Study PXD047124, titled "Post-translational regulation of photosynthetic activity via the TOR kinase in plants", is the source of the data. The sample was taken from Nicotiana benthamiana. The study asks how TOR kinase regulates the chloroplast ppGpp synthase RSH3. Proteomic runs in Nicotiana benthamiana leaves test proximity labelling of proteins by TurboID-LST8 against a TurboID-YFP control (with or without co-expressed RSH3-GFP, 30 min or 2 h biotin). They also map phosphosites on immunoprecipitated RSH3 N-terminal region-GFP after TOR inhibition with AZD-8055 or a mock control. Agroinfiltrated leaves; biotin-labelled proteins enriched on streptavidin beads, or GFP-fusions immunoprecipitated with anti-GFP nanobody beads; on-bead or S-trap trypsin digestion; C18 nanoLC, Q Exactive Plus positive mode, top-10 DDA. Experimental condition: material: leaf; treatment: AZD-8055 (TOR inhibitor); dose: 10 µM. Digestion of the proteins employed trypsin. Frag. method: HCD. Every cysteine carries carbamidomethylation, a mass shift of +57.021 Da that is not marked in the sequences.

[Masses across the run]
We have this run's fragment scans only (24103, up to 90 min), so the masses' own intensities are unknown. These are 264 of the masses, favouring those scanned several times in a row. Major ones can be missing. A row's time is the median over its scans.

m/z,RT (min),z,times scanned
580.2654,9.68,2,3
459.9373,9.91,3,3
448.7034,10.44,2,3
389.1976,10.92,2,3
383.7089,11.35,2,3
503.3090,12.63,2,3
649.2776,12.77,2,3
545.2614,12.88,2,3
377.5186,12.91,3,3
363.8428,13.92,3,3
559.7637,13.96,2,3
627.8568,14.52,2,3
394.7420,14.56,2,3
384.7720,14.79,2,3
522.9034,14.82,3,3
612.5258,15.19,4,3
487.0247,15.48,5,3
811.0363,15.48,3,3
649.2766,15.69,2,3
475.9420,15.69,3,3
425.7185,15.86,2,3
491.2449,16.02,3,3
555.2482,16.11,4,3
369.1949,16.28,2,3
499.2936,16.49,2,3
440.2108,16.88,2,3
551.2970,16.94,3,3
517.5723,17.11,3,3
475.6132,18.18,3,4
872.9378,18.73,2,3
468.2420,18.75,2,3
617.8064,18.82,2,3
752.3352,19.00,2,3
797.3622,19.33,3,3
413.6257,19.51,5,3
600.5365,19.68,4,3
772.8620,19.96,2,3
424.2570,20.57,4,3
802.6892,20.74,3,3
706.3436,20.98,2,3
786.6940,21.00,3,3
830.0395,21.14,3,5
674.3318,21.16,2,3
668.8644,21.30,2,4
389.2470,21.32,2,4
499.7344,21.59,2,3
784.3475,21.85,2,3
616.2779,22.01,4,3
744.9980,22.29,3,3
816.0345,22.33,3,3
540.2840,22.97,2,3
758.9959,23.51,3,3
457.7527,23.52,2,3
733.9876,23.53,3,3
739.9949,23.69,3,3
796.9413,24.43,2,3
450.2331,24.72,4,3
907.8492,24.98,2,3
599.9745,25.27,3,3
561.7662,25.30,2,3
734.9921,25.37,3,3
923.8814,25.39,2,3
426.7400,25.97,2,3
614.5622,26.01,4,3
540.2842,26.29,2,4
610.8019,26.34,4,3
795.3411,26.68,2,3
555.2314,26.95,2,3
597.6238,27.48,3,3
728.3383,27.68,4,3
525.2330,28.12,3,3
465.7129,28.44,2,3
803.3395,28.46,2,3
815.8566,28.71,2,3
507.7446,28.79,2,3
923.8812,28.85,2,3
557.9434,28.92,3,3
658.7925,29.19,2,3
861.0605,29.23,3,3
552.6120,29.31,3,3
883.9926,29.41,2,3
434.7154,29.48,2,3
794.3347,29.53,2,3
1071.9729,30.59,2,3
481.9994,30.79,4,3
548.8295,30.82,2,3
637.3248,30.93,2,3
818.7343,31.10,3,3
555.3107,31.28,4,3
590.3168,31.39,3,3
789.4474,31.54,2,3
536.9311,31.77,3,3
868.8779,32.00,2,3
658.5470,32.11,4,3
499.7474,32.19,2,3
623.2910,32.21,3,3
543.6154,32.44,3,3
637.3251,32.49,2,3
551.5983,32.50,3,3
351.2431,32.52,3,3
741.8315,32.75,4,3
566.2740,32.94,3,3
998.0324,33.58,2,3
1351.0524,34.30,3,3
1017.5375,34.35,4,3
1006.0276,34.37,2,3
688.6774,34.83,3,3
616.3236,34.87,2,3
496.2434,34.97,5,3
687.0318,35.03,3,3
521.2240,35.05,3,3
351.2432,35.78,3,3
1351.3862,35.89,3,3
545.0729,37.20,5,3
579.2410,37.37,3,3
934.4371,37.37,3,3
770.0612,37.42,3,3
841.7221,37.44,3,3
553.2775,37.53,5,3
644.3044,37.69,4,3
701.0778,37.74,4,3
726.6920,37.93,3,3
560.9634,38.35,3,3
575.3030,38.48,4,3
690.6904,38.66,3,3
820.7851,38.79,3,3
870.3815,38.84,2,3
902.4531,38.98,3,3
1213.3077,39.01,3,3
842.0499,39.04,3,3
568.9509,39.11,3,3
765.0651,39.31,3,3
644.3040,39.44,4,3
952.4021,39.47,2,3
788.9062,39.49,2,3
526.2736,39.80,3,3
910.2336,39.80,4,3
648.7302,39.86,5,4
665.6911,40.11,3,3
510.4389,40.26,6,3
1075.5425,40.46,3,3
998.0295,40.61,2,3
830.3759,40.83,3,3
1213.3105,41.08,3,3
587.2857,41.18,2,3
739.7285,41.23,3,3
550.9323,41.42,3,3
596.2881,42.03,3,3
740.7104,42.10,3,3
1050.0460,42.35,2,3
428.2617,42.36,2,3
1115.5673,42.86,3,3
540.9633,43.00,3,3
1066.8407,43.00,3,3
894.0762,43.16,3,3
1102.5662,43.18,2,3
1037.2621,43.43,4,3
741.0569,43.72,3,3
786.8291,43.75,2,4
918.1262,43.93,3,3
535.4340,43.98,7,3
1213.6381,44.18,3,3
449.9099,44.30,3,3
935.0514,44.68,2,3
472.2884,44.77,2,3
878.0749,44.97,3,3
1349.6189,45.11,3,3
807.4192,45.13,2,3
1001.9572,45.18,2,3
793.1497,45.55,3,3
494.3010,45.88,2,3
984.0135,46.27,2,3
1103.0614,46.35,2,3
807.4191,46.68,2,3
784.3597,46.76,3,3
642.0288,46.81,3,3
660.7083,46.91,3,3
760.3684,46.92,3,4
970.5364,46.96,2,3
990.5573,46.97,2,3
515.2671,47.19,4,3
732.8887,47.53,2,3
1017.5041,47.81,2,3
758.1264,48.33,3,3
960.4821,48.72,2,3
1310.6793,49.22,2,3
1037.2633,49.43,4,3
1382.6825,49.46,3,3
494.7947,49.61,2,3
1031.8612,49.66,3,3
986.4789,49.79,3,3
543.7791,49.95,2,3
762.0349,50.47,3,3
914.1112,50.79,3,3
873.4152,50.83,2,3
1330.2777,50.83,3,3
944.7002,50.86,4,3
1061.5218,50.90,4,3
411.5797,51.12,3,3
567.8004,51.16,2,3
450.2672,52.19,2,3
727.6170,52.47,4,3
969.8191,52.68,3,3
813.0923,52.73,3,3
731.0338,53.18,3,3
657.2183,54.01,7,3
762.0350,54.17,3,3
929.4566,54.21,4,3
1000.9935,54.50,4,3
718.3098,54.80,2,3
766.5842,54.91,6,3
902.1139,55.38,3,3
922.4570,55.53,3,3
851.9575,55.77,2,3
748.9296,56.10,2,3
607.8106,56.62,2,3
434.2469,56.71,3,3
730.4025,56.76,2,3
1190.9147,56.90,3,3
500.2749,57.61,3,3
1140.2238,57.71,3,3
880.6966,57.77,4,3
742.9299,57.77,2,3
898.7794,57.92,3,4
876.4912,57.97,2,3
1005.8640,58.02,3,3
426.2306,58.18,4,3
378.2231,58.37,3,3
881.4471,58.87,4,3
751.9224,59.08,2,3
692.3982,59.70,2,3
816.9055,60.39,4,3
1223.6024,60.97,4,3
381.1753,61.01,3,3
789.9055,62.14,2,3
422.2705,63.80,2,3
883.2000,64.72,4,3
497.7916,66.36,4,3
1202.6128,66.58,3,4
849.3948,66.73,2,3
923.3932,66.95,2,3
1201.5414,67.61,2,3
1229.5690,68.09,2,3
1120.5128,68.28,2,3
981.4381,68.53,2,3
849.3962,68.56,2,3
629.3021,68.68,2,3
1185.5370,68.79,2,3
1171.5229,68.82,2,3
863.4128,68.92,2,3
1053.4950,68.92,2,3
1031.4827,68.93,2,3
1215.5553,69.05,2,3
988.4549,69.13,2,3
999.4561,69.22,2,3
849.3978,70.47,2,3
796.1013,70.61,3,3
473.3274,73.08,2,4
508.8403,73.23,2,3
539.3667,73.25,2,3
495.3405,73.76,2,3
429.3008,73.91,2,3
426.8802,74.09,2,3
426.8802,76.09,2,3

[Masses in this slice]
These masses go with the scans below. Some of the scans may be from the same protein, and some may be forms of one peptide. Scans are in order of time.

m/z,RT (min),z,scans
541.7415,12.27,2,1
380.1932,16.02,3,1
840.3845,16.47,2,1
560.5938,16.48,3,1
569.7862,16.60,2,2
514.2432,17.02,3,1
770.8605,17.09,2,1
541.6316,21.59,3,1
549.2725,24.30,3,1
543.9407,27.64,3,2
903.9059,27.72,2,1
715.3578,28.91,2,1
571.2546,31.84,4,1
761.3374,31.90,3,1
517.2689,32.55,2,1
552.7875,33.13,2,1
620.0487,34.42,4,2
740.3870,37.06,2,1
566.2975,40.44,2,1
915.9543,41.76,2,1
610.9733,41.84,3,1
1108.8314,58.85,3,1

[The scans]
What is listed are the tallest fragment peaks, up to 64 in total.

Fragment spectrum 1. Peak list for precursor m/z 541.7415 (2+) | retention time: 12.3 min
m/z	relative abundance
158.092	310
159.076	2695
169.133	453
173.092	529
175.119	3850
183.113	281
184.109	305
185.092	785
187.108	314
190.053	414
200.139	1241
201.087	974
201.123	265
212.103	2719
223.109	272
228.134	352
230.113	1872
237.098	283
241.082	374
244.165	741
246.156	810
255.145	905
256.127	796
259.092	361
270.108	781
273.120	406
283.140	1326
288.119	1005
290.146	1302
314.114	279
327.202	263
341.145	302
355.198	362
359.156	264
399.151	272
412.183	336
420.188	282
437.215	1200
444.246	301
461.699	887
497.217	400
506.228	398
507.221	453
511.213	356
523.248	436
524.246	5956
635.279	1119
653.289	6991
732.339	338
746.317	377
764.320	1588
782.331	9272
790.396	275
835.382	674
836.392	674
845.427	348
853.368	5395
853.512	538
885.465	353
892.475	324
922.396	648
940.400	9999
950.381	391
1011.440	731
Likeliest peptide: AASAEESFDR, 0.99
From: Coatomer subunit epsilon (LOC104249163, A0A1U7YIA4, Nicotiana sylvestris)
Annotated peaks: 940.400 = y8, 782.331 = y6, 653.289 = y5, 524.246 = y4, 853.368 = y7, 175.119 = y1, 212.103 = b3-H2O, 159.076 = internal-AS, 230.113 = b3, 764.320 = y6-H2O, 283.140 = b4-H2O, 290.146 = y2, 437.215 = y3, 635.279 = y5-H2O, 288.119 = internal-SAE, 201.087 = internal-AE, 461.699 = y8-H2O^2, 270.108 = internal-SAE-H2O, 1011.440 = y9, 922.396 = y8-H2O, 173.092 = internal-AE-CO, 507.221 = y4-NH3, 273.120 = y2-NH3, 497.217 = y9-H2O^2, 241.082 = internal-EE-H2O, 259.092 = internal-EE, 412.183 = b5-H2O, 158.092 = y1-NH3, 420.188 = y3-NH3, 359.156 = internal-ASAE

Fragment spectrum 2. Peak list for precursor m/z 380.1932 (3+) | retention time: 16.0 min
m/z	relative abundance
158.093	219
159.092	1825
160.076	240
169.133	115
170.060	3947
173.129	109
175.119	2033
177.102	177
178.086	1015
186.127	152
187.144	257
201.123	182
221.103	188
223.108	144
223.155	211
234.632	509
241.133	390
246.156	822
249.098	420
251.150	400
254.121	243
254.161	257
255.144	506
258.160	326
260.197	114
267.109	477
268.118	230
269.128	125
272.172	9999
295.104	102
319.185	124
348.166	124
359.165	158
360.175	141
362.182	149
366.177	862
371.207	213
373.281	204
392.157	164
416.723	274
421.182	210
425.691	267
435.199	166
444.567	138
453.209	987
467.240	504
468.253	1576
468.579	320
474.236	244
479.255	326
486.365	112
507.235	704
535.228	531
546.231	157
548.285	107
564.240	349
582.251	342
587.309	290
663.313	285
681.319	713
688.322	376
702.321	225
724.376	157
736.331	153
Likeliest peptide: WVEHLSDPR, 0.99
From: Catalase isozyme 1 (CAT-1, P49319, Nicotiana tabacum)
Annotated peaks: 272.172 = y2, 175.119 = y1, 159.092 = imm W, 453.209 = internal-HLSD, 366.177 = internal-VEH, 255.144 = y2-NH3, 267.109 = internal-EH, 249.098 = internal-EH-H2O, 251.150 = internal-HL, 258.160 = a2, 587.309 = y5, 254.161 = y2-H2O, 474.236 = y4, 158.093 = y1-NH3, 223.155 = internal-HL-CO, 201.123 = internal-LS, 724.376 = y6, 348.166 = internal-VEH-H2O, 173.129 = internal-LS-CO

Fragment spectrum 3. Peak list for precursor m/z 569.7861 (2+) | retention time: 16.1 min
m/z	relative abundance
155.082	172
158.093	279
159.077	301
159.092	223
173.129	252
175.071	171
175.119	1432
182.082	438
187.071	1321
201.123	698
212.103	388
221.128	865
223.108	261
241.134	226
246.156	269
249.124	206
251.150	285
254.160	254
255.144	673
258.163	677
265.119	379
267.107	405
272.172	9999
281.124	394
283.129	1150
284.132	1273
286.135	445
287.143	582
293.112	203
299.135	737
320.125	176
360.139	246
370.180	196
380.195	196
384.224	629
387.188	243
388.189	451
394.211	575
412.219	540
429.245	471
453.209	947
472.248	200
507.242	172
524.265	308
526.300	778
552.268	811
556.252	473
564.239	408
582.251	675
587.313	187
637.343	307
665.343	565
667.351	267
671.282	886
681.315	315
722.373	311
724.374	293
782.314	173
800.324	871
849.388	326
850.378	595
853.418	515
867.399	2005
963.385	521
The same neutral mass as scan 2, in a different charge state and at about the same time. The peaks in common include that scan's y1, y2, y5 and y6.
Likeliest peptide: WVEHLSDPR, 0.99
From: Catalase isozyme 1 (CAT-1, P49319, Nicotiana tabacum)
Annotated peaks: 272.172 = y2, 867.399 = b7, 175.119 = y1, 453.209 = internal-HLSD, 201.123 = internal-LS, 258.163 = a2, 255.144 = y2-NH3, 665.343 = b5, 853.418 = y7, 267.107 = internal-EH, 849.388 = b7-H2O, 637.343 = a5, 724.374 = y6, 251.150 = internal-HL, 158.093 = y1-NH3, 254.160 = y2-H2O, 173.129 = internal-LS-CO, 159.092 = imm W, 380.195 = internal-EHL, 587.313 = y5

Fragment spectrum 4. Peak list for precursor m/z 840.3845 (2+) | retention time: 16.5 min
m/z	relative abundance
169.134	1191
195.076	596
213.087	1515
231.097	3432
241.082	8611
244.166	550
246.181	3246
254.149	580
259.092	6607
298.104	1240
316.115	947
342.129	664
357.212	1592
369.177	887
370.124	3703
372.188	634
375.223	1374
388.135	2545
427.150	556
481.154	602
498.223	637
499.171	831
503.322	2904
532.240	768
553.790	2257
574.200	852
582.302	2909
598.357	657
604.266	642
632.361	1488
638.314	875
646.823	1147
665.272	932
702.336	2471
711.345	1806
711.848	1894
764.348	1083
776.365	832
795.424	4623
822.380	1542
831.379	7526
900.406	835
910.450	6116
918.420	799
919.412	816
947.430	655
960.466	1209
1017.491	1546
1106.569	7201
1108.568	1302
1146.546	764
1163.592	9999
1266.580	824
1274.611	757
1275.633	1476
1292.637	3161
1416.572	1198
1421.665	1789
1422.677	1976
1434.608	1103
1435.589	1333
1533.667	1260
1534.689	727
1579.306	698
Likeliest peptide: EEEEGPVDYEKEVK, 0.99
From: Abscisic stress-ripening protein 2 (LOC104229871, A0A1U7WUB5, Nicotiana sylvestris)
Annotated peaks: 1163.592 = y10, 241.082 = b2-H2O, 831.379 = prec-H2O^2, 1106.569 = y9, 259.092 = b2, 910.450 = y7, 795.424 = y6, 370.124 = b3-H2O, 231.097 = a2, 246.181 = y2, 1292.637 = y11, 582.302 = y10^2, 503.322 = y4, 388.135 = b3, 702.336 = y12-H2O^2, 553.790 = y9^2, 1422.677 = y12+i, 711.848 = y12^2+i, 711.345 = y12^2, 1421.665 = y12, 357.212 = y3-H2O, 632.361 = y5, 375.223 = y3, 1533.667 = b13, 298.104 = internal-EEG-H2O, 1416.572 = b12-H2O, 646.823 = y11^2, 316.115 = internal-EEG, 369.177 = internal-GPVD, 638.314 = y11-NH3^2, 574.200 = b5, 499.171 = b4-H2O, 1274.611 = y11-H2O, 254.149 = internal-GPV

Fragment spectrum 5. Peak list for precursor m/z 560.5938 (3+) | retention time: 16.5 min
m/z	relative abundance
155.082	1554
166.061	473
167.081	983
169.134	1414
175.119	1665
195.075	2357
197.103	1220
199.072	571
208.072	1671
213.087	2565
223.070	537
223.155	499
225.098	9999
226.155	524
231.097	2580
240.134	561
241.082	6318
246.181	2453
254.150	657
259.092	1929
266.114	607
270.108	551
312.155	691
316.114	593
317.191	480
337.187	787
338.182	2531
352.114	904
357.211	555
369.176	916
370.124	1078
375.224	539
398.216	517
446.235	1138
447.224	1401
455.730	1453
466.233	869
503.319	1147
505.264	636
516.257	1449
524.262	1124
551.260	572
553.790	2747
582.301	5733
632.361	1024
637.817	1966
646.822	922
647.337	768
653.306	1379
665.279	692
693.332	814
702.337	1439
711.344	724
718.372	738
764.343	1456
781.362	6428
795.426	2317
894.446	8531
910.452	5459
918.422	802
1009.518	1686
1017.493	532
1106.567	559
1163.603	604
The same neutral mass as scan 4, in a different charge state and at about the same time. Recurring here: that scan's y6, y7, y9, y9^2, y10, y10^2, y11^2 and y12^2.
Likeliest peptide: EEEEGPVDYEKEVK, 0.99
From: Abscisic stress-ripening protein 2 (LOC104229871, A0A1U7WUB5, Nicotiana sylvestris)
Annotated peaks: 241.082 = b2-H2O, 582.301 = y10^2, 910.452 = y7, 553.790 = y9^2, 231.097 = a2, 246.181 = y2, 795.426 = y6, 637.817 = y11-H2O^2, 259.092 = b2, 1009.518 = y8, 155.082 = internal-GP, 455.730 = y7^2, 702.337 = y12-H2O^2, 503.319 = y4, 370.124 = b3-H2O, 632.361 = y5, 646.822 = y11^2, 369.176 = internal-GPVD, 711.344 = y12^2, 312.155 = internal-PVD, 254.150 = internal-GPV, 505.264 = y8^2, 1163.603 = y10, 316.114 = internal-EEG, 1106.567 = y9, 357.211 = y3-H2O, 375.224 = y3, 398.216 = y6^2

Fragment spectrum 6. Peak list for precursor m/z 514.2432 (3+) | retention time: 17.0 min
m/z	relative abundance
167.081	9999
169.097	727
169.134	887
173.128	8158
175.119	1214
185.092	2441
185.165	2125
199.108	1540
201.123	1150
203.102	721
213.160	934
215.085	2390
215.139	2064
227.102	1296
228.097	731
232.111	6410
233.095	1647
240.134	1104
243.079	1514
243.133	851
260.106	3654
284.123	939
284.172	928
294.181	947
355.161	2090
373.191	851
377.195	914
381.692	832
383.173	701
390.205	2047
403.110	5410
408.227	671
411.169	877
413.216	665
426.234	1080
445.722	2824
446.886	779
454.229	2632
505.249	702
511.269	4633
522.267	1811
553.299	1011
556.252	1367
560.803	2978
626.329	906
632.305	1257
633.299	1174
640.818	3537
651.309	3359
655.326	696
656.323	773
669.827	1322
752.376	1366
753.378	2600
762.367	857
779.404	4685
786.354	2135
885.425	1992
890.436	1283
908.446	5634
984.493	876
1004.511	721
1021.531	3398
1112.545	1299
Likeliest peptide: EMCVIEKENNFK, 0.99
From: Catalase isozyme 1 (CAT-1, P49319, Nicotiana tabacum)
Annotated peaks: 232.111 = internal-CV-CO, 908.446 = y7, 403.110 = b3-H2O, 779.404 = y6, 511.269 = y8^2, 260.106 = internal-CV, 640.818 = y10^2, 1021.531 = y8, 651.309 = y5, 560.803 = y9^2, 445.722 = y7-H2O^2, 185.165 = internal-VI-CO, 215.139 = internal-IE-CO, 390.205 = y6^2, 522.267 = y4, 233.095 = a2, 243.079 = b2-H2O, 890.436 = y7-H2O, 632.305 = y10-NH3^2, 633.299 = y5-H2O, 294.181 = y2, 213.160 = internal-VI, 243.133 = internal-IE, 373.191 = internal-CVI, 381.692 = y6-NH3^2, 1004.511 = y8-NH3, 408.227 = y3

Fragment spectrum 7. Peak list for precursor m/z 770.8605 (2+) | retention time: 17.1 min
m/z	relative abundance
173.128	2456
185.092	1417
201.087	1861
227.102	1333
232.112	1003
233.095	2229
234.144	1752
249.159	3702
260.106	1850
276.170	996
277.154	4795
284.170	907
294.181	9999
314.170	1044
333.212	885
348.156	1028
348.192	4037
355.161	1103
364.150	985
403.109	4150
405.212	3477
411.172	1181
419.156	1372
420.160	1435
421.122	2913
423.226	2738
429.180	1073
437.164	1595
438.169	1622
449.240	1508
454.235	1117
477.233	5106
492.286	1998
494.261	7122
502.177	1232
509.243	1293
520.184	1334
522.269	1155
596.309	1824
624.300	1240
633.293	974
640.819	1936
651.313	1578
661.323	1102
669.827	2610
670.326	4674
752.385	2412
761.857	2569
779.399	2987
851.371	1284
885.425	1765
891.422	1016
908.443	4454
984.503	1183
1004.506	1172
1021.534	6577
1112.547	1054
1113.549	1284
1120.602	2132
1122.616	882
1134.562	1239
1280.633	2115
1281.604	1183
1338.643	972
The same neutral mass as scan 6, at another charge and at about the same time. Shared peaks include scan 6's y2, y4, y5, y6, y7, y8 and y10^2.
Likeliest peptide: EMCVIEKENNFK, 0.99
From: Catalase isozyme 1 (CAT-1, P49319, Nicotiana tabacum)
Annotated peaks: 294.181 = y2, 1021.534 = y8, 277.154 = y2-NH3, 908.443 = y7, 403.109 = b3-H2O, 779.399 = y6, 421.122 = b3, 761.857 = prec-H2O^2, 233.095 = a2, 1120.602 = y9, 1280.633 = y10, 640.819 = y10^2, 651.313 = y5, 520.184 = b4, 502.177 = b4-H2O, 1004.506 = y8-NH3, 522.269 = y4, 891.422 = y7-NH3, 276.170 = y2-H2O, 633.293 = y5-H2O

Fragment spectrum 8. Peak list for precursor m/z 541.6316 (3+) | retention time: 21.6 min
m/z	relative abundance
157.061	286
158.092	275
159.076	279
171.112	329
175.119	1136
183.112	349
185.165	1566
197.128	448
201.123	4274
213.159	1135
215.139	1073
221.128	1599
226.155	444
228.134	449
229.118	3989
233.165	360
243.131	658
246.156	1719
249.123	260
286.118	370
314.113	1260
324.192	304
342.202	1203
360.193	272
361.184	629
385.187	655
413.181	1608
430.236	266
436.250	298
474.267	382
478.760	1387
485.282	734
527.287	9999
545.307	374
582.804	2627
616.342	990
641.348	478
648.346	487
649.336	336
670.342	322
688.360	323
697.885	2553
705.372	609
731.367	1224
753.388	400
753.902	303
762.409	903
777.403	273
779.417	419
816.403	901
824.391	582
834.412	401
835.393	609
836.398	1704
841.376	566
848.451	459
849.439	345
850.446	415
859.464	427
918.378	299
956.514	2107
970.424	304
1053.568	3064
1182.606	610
Likeliest peptide: VELVEPPKDAAIGER, 0.99
From: methionine--tRNA ligase (LOC104228703, A0A1U7WZ83, Nicotiana sylvestris)
Annotated peaks: 527.287 = y10^2, 201.123 = a2, 229.118 = b2, 1053.568 = y10, 582.804 = y11-H2O^2, 697.885 = y13^2, 956.514 = y9, 185.165 = internal-LV-CO, 478.760 = y9^2, 731.367 = y7, 342.202 = b3, 175.119 = y1, 213.159 = internal-LV, 616.342 = y6, 762.409 = y14^2, 361.184 = y3, 1182.606 = y11, 641.348 = y12^2, 226.155 = internal-PK, 859.464 = y8, 474.267 = y4, 545.307 = y5, 171.112 = internal-IG, 324.192 = b3-H2O, 158.092 = y1-NH3, 430.236 = y8^2

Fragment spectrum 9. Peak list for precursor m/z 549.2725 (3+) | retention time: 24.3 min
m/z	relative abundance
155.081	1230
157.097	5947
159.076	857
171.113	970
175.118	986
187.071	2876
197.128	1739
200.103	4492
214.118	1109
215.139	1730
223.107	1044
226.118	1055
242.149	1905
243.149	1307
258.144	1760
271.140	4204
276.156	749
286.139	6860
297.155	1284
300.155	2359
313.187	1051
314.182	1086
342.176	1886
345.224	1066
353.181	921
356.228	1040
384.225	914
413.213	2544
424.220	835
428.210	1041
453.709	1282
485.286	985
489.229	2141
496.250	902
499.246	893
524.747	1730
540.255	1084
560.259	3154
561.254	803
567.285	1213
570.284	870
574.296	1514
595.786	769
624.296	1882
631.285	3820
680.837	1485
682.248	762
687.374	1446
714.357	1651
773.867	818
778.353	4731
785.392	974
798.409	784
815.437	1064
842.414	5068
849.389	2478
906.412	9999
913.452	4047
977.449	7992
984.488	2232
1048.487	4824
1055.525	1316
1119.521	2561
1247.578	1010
Likeliest peptide: VGELGAAAAGAFAM[Oxidation]HEK, 0.99
From: Abscisic stress-ripening protein 2 (LOC104229871, A0A1U7WUB5, Nicotiana sylvestris)
Annotated peaks: 906.412 = y8, 977.449 = y9, 286.139 = b3, 157.097 = b2, 842.414 = y8-CH4SO, 1048.487 = y10, 778.353 = y6, 200.103 = internal-GAA, 271.140 = internal-GAAA, 913.452 = y9-CH4SO, 631.285 = y5, 187.071 = internal-GE, 1119.521 = y11, 413.213 = y3, 849.389 = y7, 300.155 = internal-GEL, 984.488 = y10-CH4SO, 489.229 = y9^2, 242.149 = internal-LGA, 624.296 = y13^2, 258.144 = a3, 524.747 = y10^2, 714.357 = y6-CH4SO, 680.837 = y14^2, 1055.525 = y11-CH4SO, 453.709 = y8^2, 567.285 = y5-CH4SO, 214.118 = internal-AAA, 313.187 = internal-LGAA, 1247.578 = y13, 785.392 = y7-CH4SO, 171.113 = internal-LG, 496.250 = y4-CH4SO, 159.076 = internal-GE-CO, 773.867 = y16^2, 595.786 = y12^2, 276.156 = y2

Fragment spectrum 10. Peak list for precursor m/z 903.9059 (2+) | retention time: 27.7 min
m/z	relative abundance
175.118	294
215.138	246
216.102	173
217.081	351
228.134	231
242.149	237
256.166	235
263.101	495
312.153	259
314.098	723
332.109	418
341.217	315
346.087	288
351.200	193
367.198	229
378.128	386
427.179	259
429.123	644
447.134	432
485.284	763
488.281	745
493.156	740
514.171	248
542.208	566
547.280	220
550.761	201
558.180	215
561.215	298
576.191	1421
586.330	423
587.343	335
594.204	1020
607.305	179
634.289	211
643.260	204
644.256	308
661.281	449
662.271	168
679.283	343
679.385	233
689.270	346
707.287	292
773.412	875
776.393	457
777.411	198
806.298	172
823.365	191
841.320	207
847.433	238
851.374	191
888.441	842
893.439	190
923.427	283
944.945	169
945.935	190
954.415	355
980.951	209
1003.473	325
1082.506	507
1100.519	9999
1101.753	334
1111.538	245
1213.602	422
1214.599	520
Likeliest peptide: FDDDTIPDDGEVGGNLK, 0.99
From: Myosin IB heavy chain (LOC104243417, A0A1U7XY44, Nicotiana sylvestris)
Annotated peaks: 1100.519 = y11, 576.191 = b5-H2O, 594.204 = b5, 773.412 = y8, 888.441 = y9, 488.281 = y5, 493.156 = b4, 314.098 = internal-DDT-H2O, 1214.599 = y12+i, 1082.506 = y11-H2O, 263.101 = b2, 447.134 = internal-DDDT, 1213.602 = y12, 332.109 = internal-DDT, 378.128 = b3, 217.081 = internal-DT, 689.270 = b6-H2O, 587.343 = y6, 1003.473 = y10, 707.287 = b6, 346.087 = internal-DDD, 215.138 = internal-TI, 228.134 = internal-NL, 550.761 = y11^2, 607.305 = y12^2

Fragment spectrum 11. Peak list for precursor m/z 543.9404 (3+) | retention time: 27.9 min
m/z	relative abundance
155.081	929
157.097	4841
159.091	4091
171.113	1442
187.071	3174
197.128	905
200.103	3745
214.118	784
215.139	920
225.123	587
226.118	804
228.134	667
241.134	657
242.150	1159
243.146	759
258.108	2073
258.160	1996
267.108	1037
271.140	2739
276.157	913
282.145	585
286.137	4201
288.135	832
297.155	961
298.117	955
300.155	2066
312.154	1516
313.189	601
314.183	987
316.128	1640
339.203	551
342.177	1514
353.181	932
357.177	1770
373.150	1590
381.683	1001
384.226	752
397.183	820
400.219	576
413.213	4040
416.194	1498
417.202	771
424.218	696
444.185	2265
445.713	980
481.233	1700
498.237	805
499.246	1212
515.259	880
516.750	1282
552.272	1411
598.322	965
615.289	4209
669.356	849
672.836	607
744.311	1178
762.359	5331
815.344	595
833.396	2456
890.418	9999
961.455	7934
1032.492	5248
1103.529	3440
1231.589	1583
Against scan 9, this peptide measures about 16.00 Da lighter. The peaks in common include scan 9's b2, b3, y2 and y3. Shifted by that mass, divided by the ion's charge: that scan's y5 to 615.289, y6 to 762.359, y7 to 833.396, y8 to 890.418, y8^2 to 445.713.
Likeliest peptide: VGELGAAAAGAFAMHEK, 0.99
From: Abscisic stress-ripening protein 2 (LOC104229871, A0A1U7WUB5, Nicotiana sylvestris)
Annotated peaks: 890.418 = y8, 961.455 = y9, 762.359 = y6, 1032.492 = y10, 157.097 = b2, 615.289 = y5, 286.137 = b3, 413.213 = y3, 200.103 = internal-GAA, 1103.529 = y11, 187.071 = internal-GE, 271.140 = internal-GAAA, 833.396 = y7, 300.155 = internal-GEL, 357.177 = internal-GELG, 481.233 = y9^2, 1231.589 = y13, 171.113 = internal-LG, 552.272 = y11^2, 516.750 = y10^2, 242.150 = internal-LGA, 267.108 = internal-HE, 381.683 = y6^2, 445.713 = y8^2, 598.322 = b7, 276.157 = y2, 669.356 = b8, 214.118 = internal-AAA, 417.202 = y7^2, 672.836 = y14^2, 313.189 = internal-LGAA, 282.145 = internal-GEL-H2O

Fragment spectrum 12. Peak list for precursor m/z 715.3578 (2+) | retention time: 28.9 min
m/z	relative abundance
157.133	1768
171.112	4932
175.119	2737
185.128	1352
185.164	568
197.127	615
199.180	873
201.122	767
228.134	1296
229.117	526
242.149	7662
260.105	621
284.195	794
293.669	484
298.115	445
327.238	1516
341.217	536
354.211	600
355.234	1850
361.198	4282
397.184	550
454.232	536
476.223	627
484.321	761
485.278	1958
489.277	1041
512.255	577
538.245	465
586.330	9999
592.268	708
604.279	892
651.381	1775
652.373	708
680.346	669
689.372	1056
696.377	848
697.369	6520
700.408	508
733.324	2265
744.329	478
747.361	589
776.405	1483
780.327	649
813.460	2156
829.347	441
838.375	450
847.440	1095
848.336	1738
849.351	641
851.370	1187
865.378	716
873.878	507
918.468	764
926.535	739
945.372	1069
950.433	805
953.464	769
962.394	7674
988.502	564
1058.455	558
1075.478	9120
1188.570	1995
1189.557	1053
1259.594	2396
Likeliest peptide: AVAILNDEQDWR, 0.99
From: La-related protein 6A isoform X1 (LOC104236273, A0A1U7XPP8, Nicotiana sylvestris)
Annotated peaks: 1075.478 = y8, 962.394 = y7, 242.149 = b3, 171.112 = b2, 361.198 = y2, 175.119 = y1, 1259.594 = y10, 733.324 = y5, 1188.570 = y9, 355.234 = b4, 157.133 = internal-AI-CO, 327.238 = a4, 185.128 = internal-AI, 228.134 = internal-LN, 945.372 = y7-NH3, 604.279 = y4, 284.195 = internal-VAI, 476.223 = y3, 1058.455 = y8-NH3, 341.217 = internal-ILN, 538.245 = y8^2

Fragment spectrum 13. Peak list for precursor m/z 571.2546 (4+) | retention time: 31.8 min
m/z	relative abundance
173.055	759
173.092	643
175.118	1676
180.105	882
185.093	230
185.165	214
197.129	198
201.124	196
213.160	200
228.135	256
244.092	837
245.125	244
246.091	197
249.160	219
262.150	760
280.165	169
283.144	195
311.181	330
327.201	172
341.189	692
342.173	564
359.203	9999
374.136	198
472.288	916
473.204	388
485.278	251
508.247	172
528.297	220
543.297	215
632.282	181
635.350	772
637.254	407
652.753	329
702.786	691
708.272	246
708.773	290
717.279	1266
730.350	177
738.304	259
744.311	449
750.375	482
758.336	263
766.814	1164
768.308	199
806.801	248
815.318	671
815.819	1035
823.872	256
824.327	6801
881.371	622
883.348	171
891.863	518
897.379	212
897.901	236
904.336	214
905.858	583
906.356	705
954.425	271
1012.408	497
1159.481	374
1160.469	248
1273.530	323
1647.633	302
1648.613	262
Likeliest peptide: DGAMNFMHRDEEVDYLPSR, 0.99
From: Catalase isozyme 1 (CAT-1, P49319, Nicotiana tabacum)
Annotated peaks: 359.203 = y3, 824.327 = b14^2, 175.118 = y1, 717.279 = b12^2, 766.814 = b13^2, 815.819 = b14-NH3^2, 472.288 = y4, 180.105 = y3^2, 244.092 = b3, 635.350 = y5, 262.150 = y2, 173.055 = b2, 906.356 = b15^2+i, 341.189 = y3-H2O, 815.318 = b14-H2O^2, 905.858 = b15^2, 342.173 = y3-NH3, 750.375 = y6, 652.753 = b11^2, 1647.633 = b14, 708.773 = b12-NH3^2, 228.135 = y4-NH3^2, 823.872 = y13^2, 708.272 = b12-H2O^2, 245.125 = y2-NH3, 185.093 = internal-PS, 904.336 = b8, 246.091 = internal-MN

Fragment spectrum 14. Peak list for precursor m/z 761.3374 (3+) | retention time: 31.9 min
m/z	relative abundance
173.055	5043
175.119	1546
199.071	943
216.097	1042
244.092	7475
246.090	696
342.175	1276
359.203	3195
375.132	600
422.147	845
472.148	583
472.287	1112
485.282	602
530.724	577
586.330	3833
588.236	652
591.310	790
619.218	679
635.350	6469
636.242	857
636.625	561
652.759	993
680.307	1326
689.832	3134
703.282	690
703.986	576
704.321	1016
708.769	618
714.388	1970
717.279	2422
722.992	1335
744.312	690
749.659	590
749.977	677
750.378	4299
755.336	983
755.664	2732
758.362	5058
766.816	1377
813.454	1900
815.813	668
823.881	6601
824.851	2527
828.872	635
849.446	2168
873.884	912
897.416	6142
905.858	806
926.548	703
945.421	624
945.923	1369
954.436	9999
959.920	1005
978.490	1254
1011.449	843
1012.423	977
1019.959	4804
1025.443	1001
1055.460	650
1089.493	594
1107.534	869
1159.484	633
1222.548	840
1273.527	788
The same neutral mass as scan 13, at another charge and at about the same time. Recurring here: scan 13's b13^2, b15^2, y1, y3, y4, y5, y6 and y13^2.
Likeliest peptide: DGAMNFMHRDEEVDYLPSR, 0.99
From: Catalase isozyme 1 (CAT-1, P49319, Nicotiana tabacum)
Annotated peaks: 954.436 = y15^2, 244.092 = b3, 823.881 = y13^2, 635.350 = y5, 897.416 = y14^2, 758.362 = y12^2, 173.055 = b2, 1019.959 = y16^2, 750.378 = y6, 359.203 = y3, 689.832 = y11^2, 755.664 = prec-NH3^3, 717.279 = b12^2, 849.446 = y7, 175.119 = y1, 766.816 = b13^2, 945.923 = y15-NH3^2, 722.992 = y18^3, 680.307 = y16^3, 342.175 = y3-NH3, 978.490 = y8, 472.287 = y4, 216.097 = a3, 704.321 = y17^3+i, 652.759 = b11^2, 755.336 = prec-H2O^3, 1107.534 = y9, 636.242 = b6, 1011.449 = y16-NH3^2, 1222.548 = y10, 905.858 = b15^2, 246.090 = internal-MN, 619.218 = b6-NH3, 815.813 = b14-NH3^2, 588.236 = b10^2, 708.769 = b12-NH3^2, 375.132 = b4, 472.148 = b5-NH3, 530.724 = b9^2, 703.986 = y17^3

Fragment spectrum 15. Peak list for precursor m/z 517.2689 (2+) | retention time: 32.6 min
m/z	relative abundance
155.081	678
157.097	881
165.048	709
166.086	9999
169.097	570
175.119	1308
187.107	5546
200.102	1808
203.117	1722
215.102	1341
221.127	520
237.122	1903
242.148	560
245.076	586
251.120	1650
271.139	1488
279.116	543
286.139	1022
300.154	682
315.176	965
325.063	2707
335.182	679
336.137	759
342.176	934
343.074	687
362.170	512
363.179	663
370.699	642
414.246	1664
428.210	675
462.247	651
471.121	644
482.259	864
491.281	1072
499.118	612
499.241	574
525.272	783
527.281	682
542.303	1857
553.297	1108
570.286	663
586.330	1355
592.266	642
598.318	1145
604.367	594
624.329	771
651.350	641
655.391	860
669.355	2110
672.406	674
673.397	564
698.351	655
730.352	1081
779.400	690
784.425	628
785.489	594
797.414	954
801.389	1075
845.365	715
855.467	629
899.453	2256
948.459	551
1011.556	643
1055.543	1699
Against scan 11, the neutral mass is about 596.28 Da lighter. Recurring here: that scan's b2, b3, b7 and b8. Moved by the same mass: scan 11's y6 to 166.086 (y1 here), y7 to 237.122 (y2 here).
Likeliest peptide: VGELGAAAAGAF, 0.99
From: Abscisic stress-ripening protein 2 (LOC104229871, A0A1U7WUB5, Nicotiana sylvestris)
Annotated peaks: 166.086 = y1, 669.355 = b8, 237.122 = y2, 200.102 = internal-GAA, 271.139 = internal-GAAA, 598.318 = b7, 286.139 = b3, 797.414 = b10, 157.097 = b2, 779.400 = b10-H2O, 300.154 = internal-GEL, 527.281 = b6, 651.350 = b8-H2O, 242.148 = internal-LGA

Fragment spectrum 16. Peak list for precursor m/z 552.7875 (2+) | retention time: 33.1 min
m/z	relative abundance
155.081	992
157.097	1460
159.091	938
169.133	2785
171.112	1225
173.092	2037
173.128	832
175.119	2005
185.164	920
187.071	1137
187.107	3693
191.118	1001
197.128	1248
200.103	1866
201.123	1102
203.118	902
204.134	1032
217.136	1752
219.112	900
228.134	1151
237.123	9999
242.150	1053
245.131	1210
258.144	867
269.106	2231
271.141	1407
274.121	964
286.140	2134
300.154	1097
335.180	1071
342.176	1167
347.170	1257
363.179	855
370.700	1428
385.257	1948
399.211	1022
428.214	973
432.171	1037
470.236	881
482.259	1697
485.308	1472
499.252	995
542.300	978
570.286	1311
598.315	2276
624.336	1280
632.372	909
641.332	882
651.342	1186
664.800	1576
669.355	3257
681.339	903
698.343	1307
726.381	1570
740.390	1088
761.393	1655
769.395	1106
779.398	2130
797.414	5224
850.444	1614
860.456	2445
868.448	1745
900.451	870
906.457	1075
Relative to scan 15, the neutral mass is about 71.04 Da heavier. The peaks in common include that scan's b2, b3, b7, b8 and b10. Moved by the same mass: scan 15's y1 to 237.123 (y2 here).
Likeliest peptide: VGELGAAAAGAFA, 0.99
From: Abscisic stress-ripening protein 2 (LOC104229871, A0A1U7WUB5, Nicotiana sylvestris)
Annotated peaks: 237.123 = y2, 797.414 = b10, 669.355 = b8, 598.315 = b7, 286.140 = b3, 779.398 = b10-H2O, 200.103 = internal-GAA, 868.448 = b11, 850.444 = b11-H2O, 157.097 = b2, 271.141 = internal-GAAA, 347.170 = y4-H2O, 651.342 = b8-H2O, 300.154 = internal-GEL, 740.390 = b9, 242.150 = internal-LGA, 219.112 = y2-H2O, 258.144 = a3

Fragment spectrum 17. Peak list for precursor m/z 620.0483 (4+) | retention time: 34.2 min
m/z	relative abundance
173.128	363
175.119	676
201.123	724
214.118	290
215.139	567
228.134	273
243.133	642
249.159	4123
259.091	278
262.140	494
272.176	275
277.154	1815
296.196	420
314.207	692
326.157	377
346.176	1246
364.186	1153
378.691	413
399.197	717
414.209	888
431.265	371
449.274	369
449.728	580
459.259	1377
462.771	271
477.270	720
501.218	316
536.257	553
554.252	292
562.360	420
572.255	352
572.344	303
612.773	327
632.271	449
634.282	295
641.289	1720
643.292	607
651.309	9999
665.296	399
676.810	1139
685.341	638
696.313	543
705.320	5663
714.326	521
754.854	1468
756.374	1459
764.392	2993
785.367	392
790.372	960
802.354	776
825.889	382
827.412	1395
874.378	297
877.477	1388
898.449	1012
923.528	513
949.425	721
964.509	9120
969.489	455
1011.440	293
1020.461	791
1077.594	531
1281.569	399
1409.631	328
Likeliest peptide: IEEEIAAAAAVGAGGFAFHEHHDK, 0.90
From: Abscisic stress-ripening protein 2 (LOC104229871, A0A1U7WUB5, Nicotiana sylvestris)
Annotated peaks: 705.320 = y13^2, 641.289 = y11^2, 754.854 = y14^2, 756.374 = b7, 827.412 = b8, 676.810 = y12^2, 898.449 = b9, 790.372 = y15^2, 1020.461 = y8, 802.354 = y6, 949.425 = y7, 399.197 = y3, 243.133 = b2, 685.341 = b6, 215.139 = a2, 536.257 = y4, 696.313 = y13-H2O^2, 262.140 = y2, 969.489 = b10, 1281.569 = y11, 665.296 = y5, 825.889 = y16^2, 1409.631 = y13, 612.773 = y10^2, 501.218 = b4, 214.118 = internal-AAA, 228.134 = internal-AVG

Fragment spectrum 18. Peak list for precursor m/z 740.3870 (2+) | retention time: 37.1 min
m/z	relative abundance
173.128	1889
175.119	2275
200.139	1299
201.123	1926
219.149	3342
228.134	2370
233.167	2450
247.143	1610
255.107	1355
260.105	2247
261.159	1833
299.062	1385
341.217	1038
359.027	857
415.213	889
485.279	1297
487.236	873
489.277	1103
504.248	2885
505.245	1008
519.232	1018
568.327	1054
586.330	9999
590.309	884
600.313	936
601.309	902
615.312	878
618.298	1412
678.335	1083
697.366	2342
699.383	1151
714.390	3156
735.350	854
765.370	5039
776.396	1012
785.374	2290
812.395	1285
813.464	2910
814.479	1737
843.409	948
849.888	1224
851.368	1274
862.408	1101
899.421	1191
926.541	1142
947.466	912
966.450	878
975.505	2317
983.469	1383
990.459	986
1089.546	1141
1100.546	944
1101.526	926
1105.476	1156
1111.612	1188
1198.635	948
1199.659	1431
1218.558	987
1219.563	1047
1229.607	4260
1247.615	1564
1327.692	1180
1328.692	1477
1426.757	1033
Likeliest peptide: FVYAHFPINASIT, 0.99
From: 60S ribosomal protein L9-1-like (LOC104225511, A0A1U7WMZ3, Nicotiana sylvestris)
Annotated peaks: 765.370 = b6, 1229.607 = b11-H2O, 219.149 = a2, 975.505 = b8, 247.143 = b2, 1247.615 = b11, 618.298 = b5, 1089.546 = b9, 519.232 = internal-YAHF, 590.309 = a5, 615.312 = b11-H2O^2

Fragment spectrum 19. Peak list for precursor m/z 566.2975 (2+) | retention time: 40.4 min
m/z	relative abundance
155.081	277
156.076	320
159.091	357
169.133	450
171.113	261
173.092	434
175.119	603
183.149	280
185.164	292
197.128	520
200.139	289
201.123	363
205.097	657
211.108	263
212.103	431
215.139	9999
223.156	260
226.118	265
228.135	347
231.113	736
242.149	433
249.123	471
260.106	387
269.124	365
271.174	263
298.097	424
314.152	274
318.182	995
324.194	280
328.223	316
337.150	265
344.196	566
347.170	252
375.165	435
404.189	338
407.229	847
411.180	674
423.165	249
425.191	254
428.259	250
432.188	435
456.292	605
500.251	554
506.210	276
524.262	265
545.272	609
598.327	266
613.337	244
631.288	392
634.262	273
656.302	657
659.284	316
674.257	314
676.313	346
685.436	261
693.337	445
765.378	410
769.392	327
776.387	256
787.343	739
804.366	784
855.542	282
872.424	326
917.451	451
Likeliest peptide: IGPNYMQLPV, 0.99
From: Catalase isozyme 1 (CAT-1, P49319, Nicotiana tabacum)
Annotated peaks: 215.139 = y2, 804.366 = b7, 787.343 = b7-NH3, 545.272 = b5, 197.128 = y2-H2O, 917.451 = b8, 432.188 = internal-GPNY, 375.165 = internal-PNY, 269.124 = internal-GPN, 676.313 = b6, 328.223 = y3, 659.284 = b6-NH3, 506.210 = internal-PNYM, 634.262 = internal-PNYMQ, 171.113 = b2

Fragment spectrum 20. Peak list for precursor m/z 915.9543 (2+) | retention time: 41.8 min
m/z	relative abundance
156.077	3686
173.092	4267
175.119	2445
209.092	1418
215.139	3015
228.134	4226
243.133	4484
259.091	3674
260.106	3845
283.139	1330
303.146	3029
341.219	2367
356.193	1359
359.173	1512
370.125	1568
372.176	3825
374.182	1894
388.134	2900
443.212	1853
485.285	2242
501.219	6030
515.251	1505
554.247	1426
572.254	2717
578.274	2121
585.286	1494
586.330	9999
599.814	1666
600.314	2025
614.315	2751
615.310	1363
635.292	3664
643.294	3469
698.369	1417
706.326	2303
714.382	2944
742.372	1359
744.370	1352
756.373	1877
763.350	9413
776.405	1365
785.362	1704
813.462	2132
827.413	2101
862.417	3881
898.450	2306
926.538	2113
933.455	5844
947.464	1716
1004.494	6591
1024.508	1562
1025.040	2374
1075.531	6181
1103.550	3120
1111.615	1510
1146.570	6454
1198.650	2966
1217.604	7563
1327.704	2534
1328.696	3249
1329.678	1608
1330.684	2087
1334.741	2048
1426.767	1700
Against scan 17, this peptide measures about 646.27 Da lighter. Recurring here: scan 17's b2, b4, b7, b8 and b9. Shifted by that mass: that scan's y8 to 374.182 (y3 here), y11 to 635.292 (y6 here), y13 to 763.350 (y8 here).
Likeliest peptide: IEEEIAAAAAVGAGGFAFH, 0.99
From: Abscisic stress-ripening protein 2 (LOC104229871, A0A1U7WUB5, Nicotiana sylvestris)
Annotated peaks: 763.350 = y8, 1217.604 = y14, 1004.494 = y11, 1146.570 = y13, 1075.531 = y12, 501.219 = b4, 933.455 = y10, 243.133 = b2, 228.134 = internal-AVG, 862.417 = y9, 372.176 = b3, 156.077 = y1, 259.091 = internal-EE, 635.292 = y6, 303.146 = y2, 215.139 = a2, 388.134 = internal-EEE, 898.450 = b9, 706.326 = y7, 578.274 = y5, 827.413 = b8, 1330.684 = y15, 374.182 = y3, 756.373 = b7, 443.212 = internal-EEIA, 370.125 = internal-EEE-H2O

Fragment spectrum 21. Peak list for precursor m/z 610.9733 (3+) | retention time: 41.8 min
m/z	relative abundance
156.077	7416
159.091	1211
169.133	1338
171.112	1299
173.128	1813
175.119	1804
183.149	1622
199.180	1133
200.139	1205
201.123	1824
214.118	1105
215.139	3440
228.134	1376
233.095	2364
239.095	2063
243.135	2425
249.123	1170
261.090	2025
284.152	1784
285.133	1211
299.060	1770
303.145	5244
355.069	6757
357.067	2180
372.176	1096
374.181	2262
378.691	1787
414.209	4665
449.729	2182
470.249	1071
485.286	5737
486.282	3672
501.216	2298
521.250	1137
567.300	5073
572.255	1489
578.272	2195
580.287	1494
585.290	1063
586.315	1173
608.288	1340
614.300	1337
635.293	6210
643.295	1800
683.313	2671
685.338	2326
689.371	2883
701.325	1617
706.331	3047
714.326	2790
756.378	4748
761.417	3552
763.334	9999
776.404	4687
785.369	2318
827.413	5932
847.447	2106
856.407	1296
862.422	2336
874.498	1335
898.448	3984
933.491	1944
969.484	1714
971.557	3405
Same neutral mass as scan 20, in a different charge state and at about the same time. The peaks in common include scan 20's b9, y1, y2, y3, y5, y6, y7 and y9.
Likeliest peptide: IEEEIAAAAAVGAGGFAFH, 0.99
From: Abscisic stress-ripening protein 2 (LOC104229871, A0A1U7WUB5, Nicotiana sylvestris)
Annotated peaks: 156.077 = y1, 635.293 = y6, 827.413 = b8, 303.145 = y2, 756.378 = b7, 898.448 = b9, 215.139 = a2, 706.331 = y7, 243.135 = b2, 862.422 = y9, 685.338 = b6, 501.216 = b4, 374.181 = y3, 578.272 = y5, 969.484 = b10, 228.134 = internal-AVG, 614.300 = b5, 285.133 = y2-H2O, 521.250 = y4, 214.118 = internal-AAA, 372.176 = b3

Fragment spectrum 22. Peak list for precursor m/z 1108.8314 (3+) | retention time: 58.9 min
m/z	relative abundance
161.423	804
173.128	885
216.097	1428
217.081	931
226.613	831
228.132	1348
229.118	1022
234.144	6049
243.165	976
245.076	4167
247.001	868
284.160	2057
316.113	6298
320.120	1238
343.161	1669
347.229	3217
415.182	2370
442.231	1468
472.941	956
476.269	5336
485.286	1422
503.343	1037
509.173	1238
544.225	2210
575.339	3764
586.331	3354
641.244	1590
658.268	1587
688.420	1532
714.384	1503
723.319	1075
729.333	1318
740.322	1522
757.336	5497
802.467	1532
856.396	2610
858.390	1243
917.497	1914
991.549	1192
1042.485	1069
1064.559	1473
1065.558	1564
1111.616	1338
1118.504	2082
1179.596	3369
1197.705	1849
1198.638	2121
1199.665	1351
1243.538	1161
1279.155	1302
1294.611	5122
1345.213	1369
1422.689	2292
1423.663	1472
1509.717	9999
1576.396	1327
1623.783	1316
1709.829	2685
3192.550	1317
Likeliest peptide: DEAVENVVDFMDSYSISQDDFDNIVEISK isolated at M+1, 0.99
From: Replication factor C subunit 1 (LOC104236918, A0A1U7XHY1, Nicotiana sylvestris)
Annotated peaks: 1509.717 = y13, 316.113 = b3, 234.144 = y2, 757.336 = b7, 476.269 = y4, 1294.611 = y11, 245.076 = b2, 575.339 = y5, 1179.596 = y10, 347.229 = y3, 1709.829 = y15, 856.396 = b8, 415.182 = b4, 1422.689 = y12, 544.225 = b5, 1118.504 = b10, 917.497 = y8, 343.161 = internal-VEN, 641.244 = b6-NH3, 658.268 = b6, 1065.558 = y9+i, 688.420 = y6, 802.467 = y7, 740.322 = b7-NH3, 1064.559 = y9, 442.231 = internal-VENV, 216.097 = internal-SQ, 228.132 = internal-NI, 509.173 = internal-DFMD, 229.118 = internal-VE, 217.081 = a2

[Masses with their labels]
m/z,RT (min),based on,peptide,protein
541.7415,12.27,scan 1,AASAEESFDR,Coatomer subunit epsilon (A0A1U7YIA4)
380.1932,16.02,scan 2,WVEHLSDPR,CAT-1
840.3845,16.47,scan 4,EEEEGPVDYEKEVK,Abscisic stress-ripening protein 2 (A0A1U7WUB5)
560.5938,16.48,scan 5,EEEEGPVDYEKEVK,Abscisic stress-ripening protein 2 (A0A1U7WUB5)
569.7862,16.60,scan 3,WVEHLSDPR,CAT-1
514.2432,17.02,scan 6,EMCVIEKENNFK,CAT-1
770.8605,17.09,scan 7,EMCVIEKENNFK,CAT-1
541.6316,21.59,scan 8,VELVEPPKDAAIGER,methionine--tRNA ligase (A0A1U7WZ83)
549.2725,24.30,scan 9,VGELGAAAAGAFAM[Oxidation]HEK,Abscisic stress-ripening protein 2 (A0A1U7WUB5)
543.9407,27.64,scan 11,VGELGAAAAGAFAMHEK,Abscisic stress-ripening protein 2 (A0A1U7WUB5)
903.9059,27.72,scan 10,FDDDTIPDDGEVGGNLK,Myosin IB heavy chain (A0A1U7XY44)
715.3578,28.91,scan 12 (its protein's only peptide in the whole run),AVAILNDEQDWR,La-related protein 6A isoform X1 (A0A1U7XPP8) (rests on one peptide)
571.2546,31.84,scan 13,DGAMNFMHRDEEVDYLPSR,CAT-1
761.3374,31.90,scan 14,DGAMNFMHRDEEVDYLPSR,CAT-1
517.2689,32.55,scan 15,VGELGAAAAGAF,Abscisic stress-ripening protein 2 (A0A1U7WUB5)
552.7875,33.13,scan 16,VGELGAAAAGAFA,Abscisic stress-ripening protein 2 (A0A1U7WUB5)
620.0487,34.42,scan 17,IEEEIAAAAAVGAGGFAFHEHHDK,Abscisic stress-ripening protein 2 (A0A1U7WUB5)
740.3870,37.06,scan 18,FVYAHFPINASIT,60S ribosomal protein L9-1-like (A0A1U7WMZ3)
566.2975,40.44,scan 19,IGPNYMQLPV,CAT-1
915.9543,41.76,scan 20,IEEEIAAAAAVGAGGFAFH,Abscisic stress-ripening protein 2 (A0A1U7WUB5)
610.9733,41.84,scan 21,IEEEIAAAAAVGAGGFAFH,Abscisic stress-ripening protein 2 (A0A1U7WUB5)
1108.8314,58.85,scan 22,DEAVENVVDFMDSYSISQDDFDNIVEISK isolated at M+1,Replication factor C subunit 1 (A0A1U7XHY1)

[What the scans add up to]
- Scans 2, 3, 6, 7, 13, 14 and 19: 4 peptides of Catalase isozyme 1 (CAT-1, P49319, Nicotiana tabacum). These scans cover residues 356-365, 378-396, 418-429 and 450-458 of its 492 residues.
- Scans 4, 5, 9, 11, 15, 16, 17, 20 and 21: 6 peptides of Abscisic stress-ripening protein 2 (LOC104229871, A0A1U7WUB5, Nicotiana sylvestris). These scans cover residues 16-29, 37-53 and 68-91 of its 110 residues.